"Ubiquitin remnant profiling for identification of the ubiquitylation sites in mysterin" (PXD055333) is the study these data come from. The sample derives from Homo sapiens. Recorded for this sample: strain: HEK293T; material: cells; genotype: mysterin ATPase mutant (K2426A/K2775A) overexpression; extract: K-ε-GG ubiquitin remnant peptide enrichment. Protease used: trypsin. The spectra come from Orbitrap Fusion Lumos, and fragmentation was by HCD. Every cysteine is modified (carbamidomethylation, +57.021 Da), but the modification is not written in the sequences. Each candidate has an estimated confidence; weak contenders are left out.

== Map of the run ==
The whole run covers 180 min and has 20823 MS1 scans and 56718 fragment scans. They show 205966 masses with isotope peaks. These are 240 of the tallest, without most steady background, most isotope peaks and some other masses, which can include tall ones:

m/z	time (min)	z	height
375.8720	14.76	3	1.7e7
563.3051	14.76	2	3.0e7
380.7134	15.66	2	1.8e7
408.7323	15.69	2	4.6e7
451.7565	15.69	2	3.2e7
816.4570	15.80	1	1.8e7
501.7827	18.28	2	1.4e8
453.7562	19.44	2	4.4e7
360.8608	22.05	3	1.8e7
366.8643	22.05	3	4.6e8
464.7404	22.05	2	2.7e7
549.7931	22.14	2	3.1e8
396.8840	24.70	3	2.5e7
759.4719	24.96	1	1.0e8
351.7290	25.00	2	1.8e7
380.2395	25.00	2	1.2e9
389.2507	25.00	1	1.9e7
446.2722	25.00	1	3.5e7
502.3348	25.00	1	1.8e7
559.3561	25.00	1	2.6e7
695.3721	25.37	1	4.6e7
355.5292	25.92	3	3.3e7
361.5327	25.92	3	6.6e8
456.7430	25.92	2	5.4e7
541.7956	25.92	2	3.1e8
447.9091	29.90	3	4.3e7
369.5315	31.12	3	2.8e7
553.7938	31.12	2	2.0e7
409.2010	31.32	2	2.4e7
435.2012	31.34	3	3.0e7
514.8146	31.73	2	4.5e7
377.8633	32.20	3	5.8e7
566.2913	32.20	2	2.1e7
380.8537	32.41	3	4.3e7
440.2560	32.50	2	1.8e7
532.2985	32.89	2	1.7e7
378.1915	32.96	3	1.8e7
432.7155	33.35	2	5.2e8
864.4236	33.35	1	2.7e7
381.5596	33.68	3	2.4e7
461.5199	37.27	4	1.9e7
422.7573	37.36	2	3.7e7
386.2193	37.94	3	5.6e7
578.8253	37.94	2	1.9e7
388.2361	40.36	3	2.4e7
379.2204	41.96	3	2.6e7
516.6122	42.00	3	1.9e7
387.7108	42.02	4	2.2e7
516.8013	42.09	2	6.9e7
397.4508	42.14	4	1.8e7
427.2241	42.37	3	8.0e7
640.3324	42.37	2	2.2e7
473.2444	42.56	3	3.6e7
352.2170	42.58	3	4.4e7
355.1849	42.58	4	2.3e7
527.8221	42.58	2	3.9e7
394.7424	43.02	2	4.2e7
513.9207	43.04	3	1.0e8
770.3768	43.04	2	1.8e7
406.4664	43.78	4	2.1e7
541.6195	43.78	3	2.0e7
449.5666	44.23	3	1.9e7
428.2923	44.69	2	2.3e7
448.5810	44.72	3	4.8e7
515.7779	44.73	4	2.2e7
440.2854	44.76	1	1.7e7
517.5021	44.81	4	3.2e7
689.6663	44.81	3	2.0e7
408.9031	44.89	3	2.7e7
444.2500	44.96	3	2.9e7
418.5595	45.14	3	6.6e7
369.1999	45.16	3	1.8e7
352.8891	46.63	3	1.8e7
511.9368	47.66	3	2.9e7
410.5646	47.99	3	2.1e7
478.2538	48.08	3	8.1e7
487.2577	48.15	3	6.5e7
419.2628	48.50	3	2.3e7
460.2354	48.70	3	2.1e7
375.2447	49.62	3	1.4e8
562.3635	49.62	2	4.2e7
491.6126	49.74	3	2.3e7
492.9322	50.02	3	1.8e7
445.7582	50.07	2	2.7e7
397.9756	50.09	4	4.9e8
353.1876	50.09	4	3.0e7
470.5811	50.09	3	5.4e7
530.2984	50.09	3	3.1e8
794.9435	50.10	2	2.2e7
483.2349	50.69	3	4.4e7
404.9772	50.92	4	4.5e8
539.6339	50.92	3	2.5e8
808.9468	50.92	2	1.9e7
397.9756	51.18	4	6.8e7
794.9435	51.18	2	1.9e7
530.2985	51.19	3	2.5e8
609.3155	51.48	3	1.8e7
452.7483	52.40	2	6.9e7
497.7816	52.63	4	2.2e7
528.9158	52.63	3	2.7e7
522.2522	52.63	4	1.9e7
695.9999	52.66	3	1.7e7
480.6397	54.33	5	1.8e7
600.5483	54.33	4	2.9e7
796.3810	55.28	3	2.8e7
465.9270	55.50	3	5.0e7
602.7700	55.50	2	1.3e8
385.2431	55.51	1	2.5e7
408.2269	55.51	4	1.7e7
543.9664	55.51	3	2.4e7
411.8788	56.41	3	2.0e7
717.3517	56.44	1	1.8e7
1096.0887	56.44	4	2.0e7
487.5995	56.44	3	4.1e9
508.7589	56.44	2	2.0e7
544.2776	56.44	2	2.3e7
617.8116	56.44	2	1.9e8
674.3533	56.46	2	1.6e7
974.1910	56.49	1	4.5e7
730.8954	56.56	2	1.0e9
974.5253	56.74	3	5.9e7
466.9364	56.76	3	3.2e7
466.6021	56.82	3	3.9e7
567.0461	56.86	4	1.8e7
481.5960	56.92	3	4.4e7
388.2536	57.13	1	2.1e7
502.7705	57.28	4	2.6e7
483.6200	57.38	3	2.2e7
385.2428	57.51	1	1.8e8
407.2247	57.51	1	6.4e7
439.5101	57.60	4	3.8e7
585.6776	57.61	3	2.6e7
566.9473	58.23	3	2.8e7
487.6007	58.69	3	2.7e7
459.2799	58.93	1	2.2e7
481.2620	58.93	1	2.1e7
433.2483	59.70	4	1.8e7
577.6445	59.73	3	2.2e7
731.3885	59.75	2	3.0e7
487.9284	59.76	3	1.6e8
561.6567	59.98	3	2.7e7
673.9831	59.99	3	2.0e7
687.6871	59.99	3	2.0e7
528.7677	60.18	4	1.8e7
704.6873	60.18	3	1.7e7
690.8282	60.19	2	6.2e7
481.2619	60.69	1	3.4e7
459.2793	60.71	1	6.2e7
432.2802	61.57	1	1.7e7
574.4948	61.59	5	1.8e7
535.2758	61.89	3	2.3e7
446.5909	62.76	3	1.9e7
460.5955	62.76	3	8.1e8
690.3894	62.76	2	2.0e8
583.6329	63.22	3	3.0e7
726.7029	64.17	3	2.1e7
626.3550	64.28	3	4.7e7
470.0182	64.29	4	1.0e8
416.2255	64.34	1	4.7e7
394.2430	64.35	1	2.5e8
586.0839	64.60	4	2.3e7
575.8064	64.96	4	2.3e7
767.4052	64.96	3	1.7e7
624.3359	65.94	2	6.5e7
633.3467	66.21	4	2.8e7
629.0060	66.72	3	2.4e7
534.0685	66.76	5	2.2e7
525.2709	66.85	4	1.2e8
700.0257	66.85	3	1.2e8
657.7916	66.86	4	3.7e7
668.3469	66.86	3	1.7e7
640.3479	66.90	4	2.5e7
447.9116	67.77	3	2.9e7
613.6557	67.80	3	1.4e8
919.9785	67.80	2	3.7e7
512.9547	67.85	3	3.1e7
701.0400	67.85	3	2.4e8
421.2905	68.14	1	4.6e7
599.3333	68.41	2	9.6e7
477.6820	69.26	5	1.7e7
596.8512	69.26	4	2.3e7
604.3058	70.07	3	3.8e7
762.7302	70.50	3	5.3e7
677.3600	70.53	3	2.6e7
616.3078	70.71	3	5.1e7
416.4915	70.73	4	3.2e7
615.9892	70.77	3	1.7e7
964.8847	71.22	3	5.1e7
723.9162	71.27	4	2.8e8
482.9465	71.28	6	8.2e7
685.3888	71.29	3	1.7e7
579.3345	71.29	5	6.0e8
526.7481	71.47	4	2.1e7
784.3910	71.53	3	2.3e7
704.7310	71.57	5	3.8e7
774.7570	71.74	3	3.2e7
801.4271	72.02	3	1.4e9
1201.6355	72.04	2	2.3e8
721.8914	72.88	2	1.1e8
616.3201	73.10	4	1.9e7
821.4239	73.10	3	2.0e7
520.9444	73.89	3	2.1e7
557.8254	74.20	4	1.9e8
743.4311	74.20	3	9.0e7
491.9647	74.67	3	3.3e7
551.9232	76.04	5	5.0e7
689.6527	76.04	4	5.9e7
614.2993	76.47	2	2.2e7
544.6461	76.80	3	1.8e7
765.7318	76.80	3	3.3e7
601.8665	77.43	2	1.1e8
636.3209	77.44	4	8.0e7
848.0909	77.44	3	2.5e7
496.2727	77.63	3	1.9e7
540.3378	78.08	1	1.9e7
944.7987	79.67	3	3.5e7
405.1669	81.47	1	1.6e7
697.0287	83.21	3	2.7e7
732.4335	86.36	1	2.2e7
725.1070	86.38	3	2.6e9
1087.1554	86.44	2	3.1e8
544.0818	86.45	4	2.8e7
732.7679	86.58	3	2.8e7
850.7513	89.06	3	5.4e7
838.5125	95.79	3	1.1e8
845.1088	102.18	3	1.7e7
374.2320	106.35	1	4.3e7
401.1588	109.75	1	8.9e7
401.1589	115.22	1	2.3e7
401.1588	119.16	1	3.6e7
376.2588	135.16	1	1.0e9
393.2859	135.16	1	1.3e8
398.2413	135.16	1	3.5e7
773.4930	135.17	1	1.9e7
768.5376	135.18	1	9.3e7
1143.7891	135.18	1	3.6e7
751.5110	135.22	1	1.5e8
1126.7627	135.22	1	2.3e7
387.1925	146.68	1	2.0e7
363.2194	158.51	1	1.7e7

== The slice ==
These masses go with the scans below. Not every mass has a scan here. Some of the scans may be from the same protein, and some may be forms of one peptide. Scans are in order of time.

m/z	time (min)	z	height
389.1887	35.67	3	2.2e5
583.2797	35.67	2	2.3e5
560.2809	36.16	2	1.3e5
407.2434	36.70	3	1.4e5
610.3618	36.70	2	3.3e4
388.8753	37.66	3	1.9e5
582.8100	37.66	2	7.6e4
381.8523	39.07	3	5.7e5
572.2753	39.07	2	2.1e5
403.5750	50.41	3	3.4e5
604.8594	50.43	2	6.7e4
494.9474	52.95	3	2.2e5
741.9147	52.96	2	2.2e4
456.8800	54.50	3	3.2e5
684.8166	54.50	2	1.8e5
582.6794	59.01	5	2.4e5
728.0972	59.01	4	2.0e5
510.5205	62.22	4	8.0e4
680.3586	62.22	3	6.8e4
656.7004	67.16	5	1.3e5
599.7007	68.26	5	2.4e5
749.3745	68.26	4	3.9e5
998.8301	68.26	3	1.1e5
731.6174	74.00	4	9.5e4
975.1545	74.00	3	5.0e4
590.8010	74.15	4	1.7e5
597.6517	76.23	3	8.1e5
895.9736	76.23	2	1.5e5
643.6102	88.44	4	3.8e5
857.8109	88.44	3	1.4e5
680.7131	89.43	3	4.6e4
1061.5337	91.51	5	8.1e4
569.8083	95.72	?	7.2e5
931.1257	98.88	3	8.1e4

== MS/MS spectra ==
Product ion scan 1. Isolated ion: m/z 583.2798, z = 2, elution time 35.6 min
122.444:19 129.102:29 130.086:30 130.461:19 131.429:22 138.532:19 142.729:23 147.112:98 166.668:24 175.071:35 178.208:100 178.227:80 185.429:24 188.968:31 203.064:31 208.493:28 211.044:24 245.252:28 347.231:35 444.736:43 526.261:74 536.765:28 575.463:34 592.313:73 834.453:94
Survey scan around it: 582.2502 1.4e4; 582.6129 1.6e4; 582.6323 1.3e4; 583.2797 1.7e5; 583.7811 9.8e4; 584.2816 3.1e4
Interpreted peaks: y1-H2O at 129.102; y1-NH3 at 130.086; y1 at 147.112; a2 at 175.071; b2 at 203.064; y3 at 347.231; y5 at 592.313; y6 at 834.453
Proposed peptide: DSEK(gg)NMSIK
Match confidence: firm, 99%
Runners-up: -

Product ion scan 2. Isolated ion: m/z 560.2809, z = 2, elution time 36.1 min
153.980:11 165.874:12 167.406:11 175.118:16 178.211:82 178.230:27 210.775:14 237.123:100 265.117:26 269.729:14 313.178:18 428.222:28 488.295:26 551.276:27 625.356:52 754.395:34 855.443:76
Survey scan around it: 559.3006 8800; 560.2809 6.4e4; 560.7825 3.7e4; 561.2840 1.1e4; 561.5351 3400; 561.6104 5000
Interpreted peaks: nothing assigned
Proposed peptide: unassigned

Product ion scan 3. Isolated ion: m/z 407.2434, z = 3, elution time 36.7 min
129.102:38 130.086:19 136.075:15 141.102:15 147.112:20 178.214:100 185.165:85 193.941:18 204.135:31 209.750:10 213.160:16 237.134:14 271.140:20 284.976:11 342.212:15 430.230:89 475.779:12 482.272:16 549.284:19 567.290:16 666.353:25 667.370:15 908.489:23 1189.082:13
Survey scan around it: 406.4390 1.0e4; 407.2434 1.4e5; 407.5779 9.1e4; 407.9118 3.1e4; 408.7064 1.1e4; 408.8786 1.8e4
Interpreted peaks: y1-H2O at 129.102; y1-NH3 at 130.086; y1 at 147.112; a2 at 185.165; y2 at 204.135; b2 at 213.160; internal VH at 237.134; internal VK(gg) at 342.212; y4 at 430.230; y5-H2O at 549.284; y5 at 567.290; y6 at 666.353; y7 at 908.489
Proposed peptide: VLVK(gg)VHPEGK
Match confidence: firm, 99%
Runners-up: -

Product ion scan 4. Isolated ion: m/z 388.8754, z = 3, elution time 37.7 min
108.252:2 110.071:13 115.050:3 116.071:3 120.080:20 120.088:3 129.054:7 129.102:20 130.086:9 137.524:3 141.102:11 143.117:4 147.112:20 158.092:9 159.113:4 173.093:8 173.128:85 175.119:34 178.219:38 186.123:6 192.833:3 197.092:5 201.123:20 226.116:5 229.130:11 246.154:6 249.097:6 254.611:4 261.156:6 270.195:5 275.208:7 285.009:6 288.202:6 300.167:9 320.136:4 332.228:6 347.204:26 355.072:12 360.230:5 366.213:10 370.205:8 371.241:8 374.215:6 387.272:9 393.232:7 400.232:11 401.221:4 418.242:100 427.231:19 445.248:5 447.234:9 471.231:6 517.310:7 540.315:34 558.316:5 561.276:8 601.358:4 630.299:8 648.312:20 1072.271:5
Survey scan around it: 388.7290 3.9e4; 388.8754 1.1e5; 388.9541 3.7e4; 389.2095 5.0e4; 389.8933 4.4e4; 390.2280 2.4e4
Interpreted peaks: imm F at 120.080; y1-NH3 at 158.092; y1 at 175.119; y2-NH3 at 229.130; y2 at 246.154; b2 at 300.167; y3 at 347.204; y4-H2O at 400.232; y4 at 418.242; b3 at 447.234; y5 at 517.310; b4 at 561.276; b5-H2O at 630.299; b5 at 648.312
Proposed peptide: K(gg)GFNSVATAR
Match confidence: firm, 99%
Runners-up: -

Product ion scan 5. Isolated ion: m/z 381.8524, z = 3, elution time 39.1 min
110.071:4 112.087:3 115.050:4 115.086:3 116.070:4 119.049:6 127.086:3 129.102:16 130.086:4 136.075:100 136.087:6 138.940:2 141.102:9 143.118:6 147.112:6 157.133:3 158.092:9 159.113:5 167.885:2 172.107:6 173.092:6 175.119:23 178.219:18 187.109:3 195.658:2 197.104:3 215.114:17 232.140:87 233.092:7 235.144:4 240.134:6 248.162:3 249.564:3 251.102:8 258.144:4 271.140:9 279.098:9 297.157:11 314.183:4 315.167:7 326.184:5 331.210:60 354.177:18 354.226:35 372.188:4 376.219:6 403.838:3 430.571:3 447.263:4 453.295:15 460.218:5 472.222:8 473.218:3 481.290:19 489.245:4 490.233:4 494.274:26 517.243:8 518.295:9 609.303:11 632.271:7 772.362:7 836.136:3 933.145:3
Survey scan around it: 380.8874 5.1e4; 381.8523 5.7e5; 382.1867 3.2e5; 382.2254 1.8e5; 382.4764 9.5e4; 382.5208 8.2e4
Interpreted peaks: imm R-NH3 at 112.087; imm Y at 136.075; y1-NH3 at 158.092; y1 at 175.119; y2-NH3 at 215.114; y2 at 232.140; internal YD-CO at 251.102; internal YD at 279.098; y3-NH3 at 314.183; y3 at 331.210; b2-H2O at 354.177; b2 at 372.188; y4 at 494.274; b3-H2O at 517.243; y5 at 609.303; b4-H2O at 632.271; y6 at 772.362
Proposed peptide: EK(gg)YDYVGR
Match confidence: firm, 99%
Runners-up: -

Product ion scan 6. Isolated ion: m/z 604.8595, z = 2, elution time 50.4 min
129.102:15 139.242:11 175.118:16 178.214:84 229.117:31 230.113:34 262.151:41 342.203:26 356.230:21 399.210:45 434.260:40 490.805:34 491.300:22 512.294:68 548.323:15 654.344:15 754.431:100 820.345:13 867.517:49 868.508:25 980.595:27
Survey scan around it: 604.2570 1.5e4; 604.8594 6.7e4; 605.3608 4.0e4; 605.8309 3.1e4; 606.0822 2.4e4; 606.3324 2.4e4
Interpreted peaks: y1 at 175.118; b2 at 229.117; y2 at 262.151; b3 at 342.203; internal LK(gg) at 356.230; y3 at 399.210; y6^2+ at 434.260; y7^2+ at 490.805; y4 at 512.294; y8^2+ at 548.323; y5 at 754.431; y6 at 867.517; y7 at 980.595
Proposed peptide: LDILK(gg)IHSR
Match confidence: firm, 99%
Runners-up: -

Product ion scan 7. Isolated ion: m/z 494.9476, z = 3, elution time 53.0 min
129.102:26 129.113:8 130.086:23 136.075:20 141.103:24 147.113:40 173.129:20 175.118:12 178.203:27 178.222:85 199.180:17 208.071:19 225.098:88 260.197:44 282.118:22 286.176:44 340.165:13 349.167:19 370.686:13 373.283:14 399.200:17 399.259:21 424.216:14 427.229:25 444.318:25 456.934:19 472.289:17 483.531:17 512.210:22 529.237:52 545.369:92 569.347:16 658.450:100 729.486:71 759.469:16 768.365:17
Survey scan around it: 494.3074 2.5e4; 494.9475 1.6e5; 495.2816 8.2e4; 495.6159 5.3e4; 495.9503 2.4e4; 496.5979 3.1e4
Interpreted peaks: y1-H2O at 129.102; y1-NH3 at 130.086; y1 at 147.113; b2 at 225.098; y2 at 260.197; b3 at 282.118; internal ALT at 286.176; y3 at 373.283; internal LTAL at 399.259; y4 at 444.318; b5 at 512.210; y5 at 545.369; y6 at 658.450; y7 at 729.486
Proposed peptide: SHGTEK(gg)ALTALLK
Match confidence: firm, 99%
Runners-up: -

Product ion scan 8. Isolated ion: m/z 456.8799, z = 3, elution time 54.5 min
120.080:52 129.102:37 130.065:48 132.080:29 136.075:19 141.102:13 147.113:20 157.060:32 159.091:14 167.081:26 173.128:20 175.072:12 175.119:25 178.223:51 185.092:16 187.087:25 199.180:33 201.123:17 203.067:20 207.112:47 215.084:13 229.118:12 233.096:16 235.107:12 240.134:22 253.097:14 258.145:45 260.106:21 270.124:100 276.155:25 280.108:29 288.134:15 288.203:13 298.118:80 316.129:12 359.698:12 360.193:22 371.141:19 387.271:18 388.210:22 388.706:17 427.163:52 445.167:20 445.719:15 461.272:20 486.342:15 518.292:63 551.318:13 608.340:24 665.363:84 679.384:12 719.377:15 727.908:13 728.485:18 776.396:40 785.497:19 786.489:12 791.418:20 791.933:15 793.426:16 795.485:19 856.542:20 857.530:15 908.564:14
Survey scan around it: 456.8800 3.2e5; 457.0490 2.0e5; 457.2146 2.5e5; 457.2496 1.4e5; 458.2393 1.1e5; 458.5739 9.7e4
Interpreted peaks: imm F at 120.080; y1-H2O at 129.102; y1 at 147.113; imm W at 159.091; y2-H2O at 258.145; y2 at 276.155; a2 at 288.134; b2-H2O at 298.118; b2 at 316.129; y5-H2O^2+ at 388.210; y5-NH3^2+ at 388.706; b3-H2O at 427.163; b3 at 445.167; y3 at 518.292; y4 at 665.363; y5-NH3 at 776.396; y5 at 793.426
Proposed peptide: EWEMQFK(gg)EK
Match confidence: firm, 99%
Runners-up: -

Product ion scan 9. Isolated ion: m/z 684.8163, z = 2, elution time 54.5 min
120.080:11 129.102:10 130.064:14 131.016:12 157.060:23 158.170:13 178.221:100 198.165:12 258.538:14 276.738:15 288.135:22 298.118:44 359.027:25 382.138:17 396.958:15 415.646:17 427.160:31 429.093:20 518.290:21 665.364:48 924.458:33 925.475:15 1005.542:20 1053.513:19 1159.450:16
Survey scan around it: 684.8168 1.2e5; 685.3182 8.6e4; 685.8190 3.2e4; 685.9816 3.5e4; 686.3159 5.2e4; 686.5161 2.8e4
Interpreted peaks: imm F at 120.080; y1-H2O at 129.102; a2 at 288.135; b2-H2O at 298.118; b3-H2O at 427.160; y3 at 518.290; y4 at 665.364; y6 at 924.458; y7 at 1053.513
Proposed peptide: EWEMQFK(gg)EK
Match confidence: good, 95%
Runners-up: -

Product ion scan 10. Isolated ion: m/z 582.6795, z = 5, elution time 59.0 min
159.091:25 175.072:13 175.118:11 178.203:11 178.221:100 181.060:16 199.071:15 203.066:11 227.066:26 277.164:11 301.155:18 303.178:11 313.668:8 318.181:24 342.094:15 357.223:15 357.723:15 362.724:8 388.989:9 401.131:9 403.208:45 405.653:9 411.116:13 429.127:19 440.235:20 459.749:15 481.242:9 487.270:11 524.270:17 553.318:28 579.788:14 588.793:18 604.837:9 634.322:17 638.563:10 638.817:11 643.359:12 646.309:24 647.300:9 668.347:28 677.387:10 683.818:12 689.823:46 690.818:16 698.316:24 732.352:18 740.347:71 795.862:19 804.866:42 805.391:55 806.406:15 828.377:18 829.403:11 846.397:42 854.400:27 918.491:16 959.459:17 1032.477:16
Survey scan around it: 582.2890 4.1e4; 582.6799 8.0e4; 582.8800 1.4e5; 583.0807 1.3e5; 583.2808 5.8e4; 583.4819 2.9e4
Interpreted peaks: internal DS-CO at 175.072; y1 at 175.118; internal DS at 203.066; b2-H2O at 227.066; y4^2+ at 277.164; y2 at 303.178; b3-H2O at 342.094; internal SIR at 357.223; y6^2+ at 403.208; b4-H2O at 429.127; y3 at 440.235; y7^2+ at 459.749; internal PFK(gg) at 487.270; y8^2+ at 524.270; y4 at 553.318; y9-H2O^2+ at 579.788; y9^2+ at 588.793; y10^2+ at 646.309; y5 at 668.347; y11^2+ at 689.823; b6-H2O at 698.316; y12^2+ at 740.347; y13-H2O^2+ at 795.862; y13^2+ at 804.866; y14^2+ at 854.400; y7 at 918.491
Proposed peptide: EDDSIRPFK(gg)VETSDEEIHDLHQR
Match confidence: firm, 99%
Runners-up: -

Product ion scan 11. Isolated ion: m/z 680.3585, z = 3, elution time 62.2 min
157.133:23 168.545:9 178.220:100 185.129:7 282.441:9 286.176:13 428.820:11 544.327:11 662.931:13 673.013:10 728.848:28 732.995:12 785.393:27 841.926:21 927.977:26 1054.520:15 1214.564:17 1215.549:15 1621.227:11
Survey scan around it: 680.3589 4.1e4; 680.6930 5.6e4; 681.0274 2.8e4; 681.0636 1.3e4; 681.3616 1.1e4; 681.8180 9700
Interpreted peaks: a2 at 157.133; b2 at 185.129; b3 at 286.176; y12^2+ at 728.848; y13^2+ at 785.393; y14^2+ at 841.926; y16^2+ at 927.977; y10 at 1054.520; y11 at 1214.564
Proposed peptide: ALTALLK(gg)CGAEDHVEAVK
Match confidence: good, 90%
Runners-up: -

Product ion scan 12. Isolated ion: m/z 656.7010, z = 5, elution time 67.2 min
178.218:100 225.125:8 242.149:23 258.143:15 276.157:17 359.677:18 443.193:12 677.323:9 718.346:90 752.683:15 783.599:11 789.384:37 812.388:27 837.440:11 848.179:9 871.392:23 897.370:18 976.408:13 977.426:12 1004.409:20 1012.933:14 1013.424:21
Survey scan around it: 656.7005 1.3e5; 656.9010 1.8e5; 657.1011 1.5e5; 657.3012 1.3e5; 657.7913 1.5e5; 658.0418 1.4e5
Interpreted peaks: b2-NH3 at 225.125; b2 at 242.149; y2-H2O at 258.143; y2 at 276.157; y6^2+ at 359.677; y6 at 718.346; y7 at 789.384
Proposed peptide: LQN(deam)GDLDHMIPQHCSSELDGK(gg)APMVDEK
Match confidence: tentative, 55%
Runners-up: something unlisted (tentative, 45%)

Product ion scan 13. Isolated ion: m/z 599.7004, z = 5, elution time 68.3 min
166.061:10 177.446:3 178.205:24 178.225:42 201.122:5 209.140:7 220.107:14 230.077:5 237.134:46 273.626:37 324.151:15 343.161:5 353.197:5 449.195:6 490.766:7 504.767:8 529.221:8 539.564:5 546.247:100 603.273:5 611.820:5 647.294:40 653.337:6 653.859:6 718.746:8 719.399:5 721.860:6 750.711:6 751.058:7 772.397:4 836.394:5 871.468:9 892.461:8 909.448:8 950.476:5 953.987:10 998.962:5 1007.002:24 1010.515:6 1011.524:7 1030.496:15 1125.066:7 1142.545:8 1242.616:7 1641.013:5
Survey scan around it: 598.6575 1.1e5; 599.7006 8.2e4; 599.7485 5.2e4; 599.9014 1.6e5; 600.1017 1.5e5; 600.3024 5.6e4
Interpreted peaks: internal VT at 201.122; a2 at 209.140; internal ND at 230.077; b2 at 237.134; y4^2+ at 273.626; y5^2+ at 324.151; internal NID at 343.161; y3 at 449.195; b8^2+ at 504.767; y4-NH3 at 529.221; y4 at 546.247; b10^2+ at 611.820; y5 at 647.294; internal PEGK(gg)FV at 772.397; b7 at 909.448; b16^2+ at 953.987; b19^2+ at 1125.066
Proposed peptide: VHPEGK(gg)FVVDVDKNIDINDVTPNCR
Match confidence: good, 85%
Runners-up: something unlisted (speculative, 15%)

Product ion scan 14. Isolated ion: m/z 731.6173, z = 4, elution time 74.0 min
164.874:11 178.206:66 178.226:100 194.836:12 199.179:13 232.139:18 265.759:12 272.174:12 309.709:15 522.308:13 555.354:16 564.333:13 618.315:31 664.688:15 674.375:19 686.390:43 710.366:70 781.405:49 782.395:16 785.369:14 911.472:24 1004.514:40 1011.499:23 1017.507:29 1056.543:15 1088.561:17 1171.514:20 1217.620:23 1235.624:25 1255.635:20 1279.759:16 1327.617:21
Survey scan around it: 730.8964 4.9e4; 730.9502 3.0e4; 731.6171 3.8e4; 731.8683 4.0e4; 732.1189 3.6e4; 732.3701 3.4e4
Interpreted peaks: y4 at 522.308; b5 at 555.354; b6 at 686.390; y6 at 710.366; y7 at 781.405; y13^2+ at 785.369; y9 at 1011.499; y10 at 1171.514; b13 at 1255.635; y12 at 1327.617
Proposed peptide: KIAELMPGASGAEVK(gg)GVCTEAGMYALR
Match confidence: good, 90%
Runners-up: -

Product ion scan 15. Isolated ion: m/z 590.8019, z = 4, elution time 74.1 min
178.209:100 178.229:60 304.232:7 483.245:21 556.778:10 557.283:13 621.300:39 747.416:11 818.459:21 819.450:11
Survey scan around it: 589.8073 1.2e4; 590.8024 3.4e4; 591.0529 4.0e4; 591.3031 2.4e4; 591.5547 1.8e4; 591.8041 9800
Interpreted peaks: b8^2+ at 483.245; b9^2+ at 556.778; b9^2+ 13C at 557.283; b10^2+ at 621.300; y5 at 747.416; y6 at 818.459
Proposed peptide: RVHVTQEDFEMAVAK(gg)VMQK
Match confidence: good, 85%
Runners-up: RVHVTQEDFEMAVAKVMQK(gg) (speculative, 5%)

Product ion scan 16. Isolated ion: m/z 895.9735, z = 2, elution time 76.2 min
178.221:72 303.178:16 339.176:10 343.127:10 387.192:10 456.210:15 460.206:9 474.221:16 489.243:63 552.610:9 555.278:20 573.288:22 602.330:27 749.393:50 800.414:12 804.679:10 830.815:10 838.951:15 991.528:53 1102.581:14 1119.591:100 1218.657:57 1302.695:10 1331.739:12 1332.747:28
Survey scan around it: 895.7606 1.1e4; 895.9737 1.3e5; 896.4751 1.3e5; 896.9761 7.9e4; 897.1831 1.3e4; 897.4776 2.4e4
Interpreted peaks: y3 at 303.178; b5 at 460.206; y5 at 489.243; b6-H2O at 555.278; b6 at 573.288; y6 at 602.330; y7 at 749.393; b8 at 800.414; y8 at 991.528; y9 at 1119.591; y10 at 1218.657; b11 at 1302.695; y11 at 1331.739
Proposed peptide: VSGSELVQK(gg)FIGEGAR
Match confidence: firm, 99%
Runners-up: -

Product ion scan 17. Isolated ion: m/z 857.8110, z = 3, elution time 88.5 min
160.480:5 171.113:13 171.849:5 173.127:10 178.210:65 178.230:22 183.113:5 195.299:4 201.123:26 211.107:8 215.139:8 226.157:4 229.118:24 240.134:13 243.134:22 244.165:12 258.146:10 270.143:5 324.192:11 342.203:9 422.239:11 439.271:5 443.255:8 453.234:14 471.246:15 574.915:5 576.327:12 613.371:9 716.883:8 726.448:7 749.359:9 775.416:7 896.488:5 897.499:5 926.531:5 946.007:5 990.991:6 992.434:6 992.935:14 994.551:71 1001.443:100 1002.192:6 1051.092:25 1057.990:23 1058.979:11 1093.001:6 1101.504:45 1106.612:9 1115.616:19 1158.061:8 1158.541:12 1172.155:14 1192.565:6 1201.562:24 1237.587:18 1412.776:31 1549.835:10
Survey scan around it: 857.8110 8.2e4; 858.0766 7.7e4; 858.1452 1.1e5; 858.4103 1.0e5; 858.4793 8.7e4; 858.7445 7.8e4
Interpreted peaks: a2 at 201.123; b2-H2O at 211.107; y2-H2O at 226.157; b2 at 229.118; y2 at 244.165; b3-H2O at 324.192; b3 at 342.203; y4 at 443.255; b4-H2O at 453.234; b4 at 471.246; internal PVK(gg)H at 576.327; y6 at 613.371; y7 at 726.448; y14^2+ at 775.416; y15^2+ at 896.488; y9 at 926.531; y17^2+ at 994.551; y18^2+ at 1051.092; y19-H2O^2+ at 1106.612; y19^2+ at 1115.616; y20^2+ at 1172.155; y13 at 1412.776; y14 at 1549.835
Proposed peptide: EVIELPVK(gg)HPELFEALGIAQPK
Match confidence: firm, 99%
Runners-up: -

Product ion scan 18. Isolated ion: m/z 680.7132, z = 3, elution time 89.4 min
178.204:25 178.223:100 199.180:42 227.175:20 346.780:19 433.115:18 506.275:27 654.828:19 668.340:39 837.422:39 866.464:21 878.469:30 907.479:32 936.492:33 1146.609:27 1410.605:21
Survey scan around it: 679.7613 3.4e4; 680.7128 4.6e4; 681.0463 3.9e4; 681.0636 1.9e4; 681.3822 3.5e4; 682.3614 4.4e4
Interpreted peaks: a2 at 199.180; b2 at 227.175; internal PNK(gg)VD at 668.340; y7 at 837.422; y15^2+ at 907.479; y8 at 936.492
Proposed peptide: ILPNK(gg)VDPLVSLMMVEK
Match confidence: good, 90%
Runners-up: -

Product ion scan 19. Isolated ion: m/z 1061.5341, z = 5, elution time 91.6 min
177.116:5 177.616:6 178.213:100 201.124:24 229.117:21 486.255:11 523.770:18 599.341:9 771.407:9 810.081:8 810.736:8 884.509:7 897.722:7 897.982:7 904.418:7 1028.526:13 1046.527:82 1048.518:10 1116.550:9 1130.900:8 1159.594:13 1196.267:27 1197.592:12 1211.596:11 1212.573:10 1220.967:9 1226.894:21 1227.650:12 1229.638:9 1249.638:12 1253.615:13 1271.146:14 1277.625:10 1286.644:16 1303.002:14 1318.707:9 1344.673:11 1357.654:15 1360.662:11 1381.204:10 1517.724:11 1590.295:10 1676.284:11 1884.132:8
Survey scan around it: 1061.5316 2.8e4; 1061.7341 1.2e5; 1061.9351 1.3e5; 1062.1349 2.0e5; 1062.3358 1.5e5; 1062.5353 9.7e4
Interpreted peaks: nothing assigned
Proposed peptide: not identified

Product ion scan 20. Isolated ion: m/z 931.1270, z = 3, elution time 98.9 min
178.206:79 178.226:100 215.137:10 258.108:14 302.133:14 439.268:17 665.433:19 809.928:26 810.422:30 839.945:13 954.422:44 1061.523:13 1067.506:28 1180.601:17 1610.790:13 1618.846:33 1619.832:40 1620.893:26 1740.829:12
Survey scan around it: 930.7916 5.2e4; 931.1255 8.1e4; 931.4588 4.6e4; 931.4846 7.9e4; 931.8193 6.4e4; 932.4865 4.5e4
Interpreted peaks: nothing assigned
Proposed peptide: no reliable match

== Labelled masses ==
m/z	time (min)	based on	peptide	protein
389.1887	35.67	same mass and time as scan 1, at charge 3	DSEK(gg)NMSIK	PSMC5
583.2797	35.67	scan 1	DSEK(gg)NMSIK	PSMC5
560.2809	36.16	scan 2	unassigned	-
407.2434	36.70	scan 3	VLVK(gg)VHPEGK	PSMC5
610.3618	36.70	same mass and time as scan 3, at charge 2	VLVK(gg)VHPEGK	PSMC5
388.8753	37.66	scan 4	K(gg)GFNSVATAR	EPHX1
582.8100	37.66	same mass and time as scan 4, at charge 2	K(gg)GFNSVATAR	EPHX1
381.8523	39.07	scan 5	EK(gg)YDYVGR	PGRMC2
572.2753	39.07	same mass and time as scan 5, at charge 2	EK(gg)YDYVGR	PGRMC2
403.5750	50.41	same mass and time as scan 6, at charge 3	LDILK(gg)IHSR	PSMC5
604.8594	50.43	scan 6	LDILK(gg)IHSR	PSMC5
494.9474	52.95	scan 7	SHGTEK(gg)ALTALLK	AARSD1
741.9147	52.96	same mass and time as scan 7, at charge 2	SHGTEK(gg)ALTALLK	AARSD1
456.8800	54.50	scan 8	EWEMQFK(gg)EK	PGRMC2
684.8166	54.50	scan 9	EWEMQFK(gg)EK	PGRMC2
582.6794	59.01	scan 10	EDDSIRPFK(gg)VETSDEEIHDLHQR	EPHX1
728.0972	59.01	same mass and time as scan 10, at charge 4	EDDSIRPFK(gg)VETSDEEIHDLHQR	EPHX1
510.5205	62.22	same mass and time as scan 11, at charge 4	ALTALLK(gg)CGAEDHVEAVK	AARSD1
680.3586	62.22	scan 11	ALTALLK(gg)CGAEDHVEAVK	AARSD1
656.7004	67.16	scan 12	LQN(deam)GDLDHMIPQHCSSELDGK(gg)APMVDEK (uncertain)	SLC39A14, if the peptide is right
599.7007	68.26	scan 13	VHPEGK(gg)FVVDVDKNIDINDVTPNCR	PSMC5
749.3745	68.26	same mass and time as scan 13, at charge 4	VHPEGK(gg)FVVDVDKNIDINDVTPNCR	PSMC5
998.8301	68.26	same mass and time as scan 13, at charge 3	VHPEGK(gg)FVVDVDKNIDINDVTPNCR	PSMC5
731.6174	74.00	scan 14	KIAELMPGASGAEVK(gg)GVCTEAGMYALR	PSMC5
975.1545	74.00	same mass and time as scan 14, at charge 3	KIAELMPGASGAEVK(gg)GVCTEAGMYALR	PSMC5
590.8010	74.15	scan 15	RVHVTQEDFEMAVAK(gg)VMQK (site uncertain)	PSMC5
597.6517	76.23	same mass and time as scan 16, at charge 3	VSGSELVQK(gg)FIGEGAR	PSMC5
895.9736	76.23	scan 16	VSGSELVQK(gg)FIGEGAR	PSMC5
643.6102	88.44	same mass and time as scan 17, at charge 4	EVIELPVK(gg)HPELFEALGIAQPK	PSMC5
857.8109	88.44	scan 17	EVIELPVK(gg)HPELFEALGIAQPK	PSMC5
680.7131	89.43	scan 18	ILPNK(gg)VDPLVSLMMVEK	PSMC5
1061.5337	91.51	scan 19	unassigned	-
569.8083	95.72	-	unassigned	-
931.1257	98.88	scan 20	unassigned	-

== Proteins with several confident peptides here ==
- Scans 1, 3, 6, 13, 14, 15, 16, 17 and 18: 9 peptides of 26S proteasome regulatory subunit 8 (PSMC5, P62195). These scans cover residues 85-113, 126-142, 163-184, 214-229, 326-334, 346-372 and 375-402 of its 406 residues.
- Scans 4 and 10: 2 peptides of Epoxide hydrolase 1 (EPHX1, P07099). These scans cover residues 44-66 and 197-206 of its 455 residues.
- Scans 5, 8 and 9: 2 peptides of Membrane-associated progesterone receptor component 2 (PGRMC2, O15173). These scans cover residues 185-199 of its 223 residues.
- Scans 7 and 11: 2 peptides of Alanyl-tRNA editing protein Aarsd1 (AARSD1, Q9BTE6). These scans cover residues 253-276 of its 412 residues.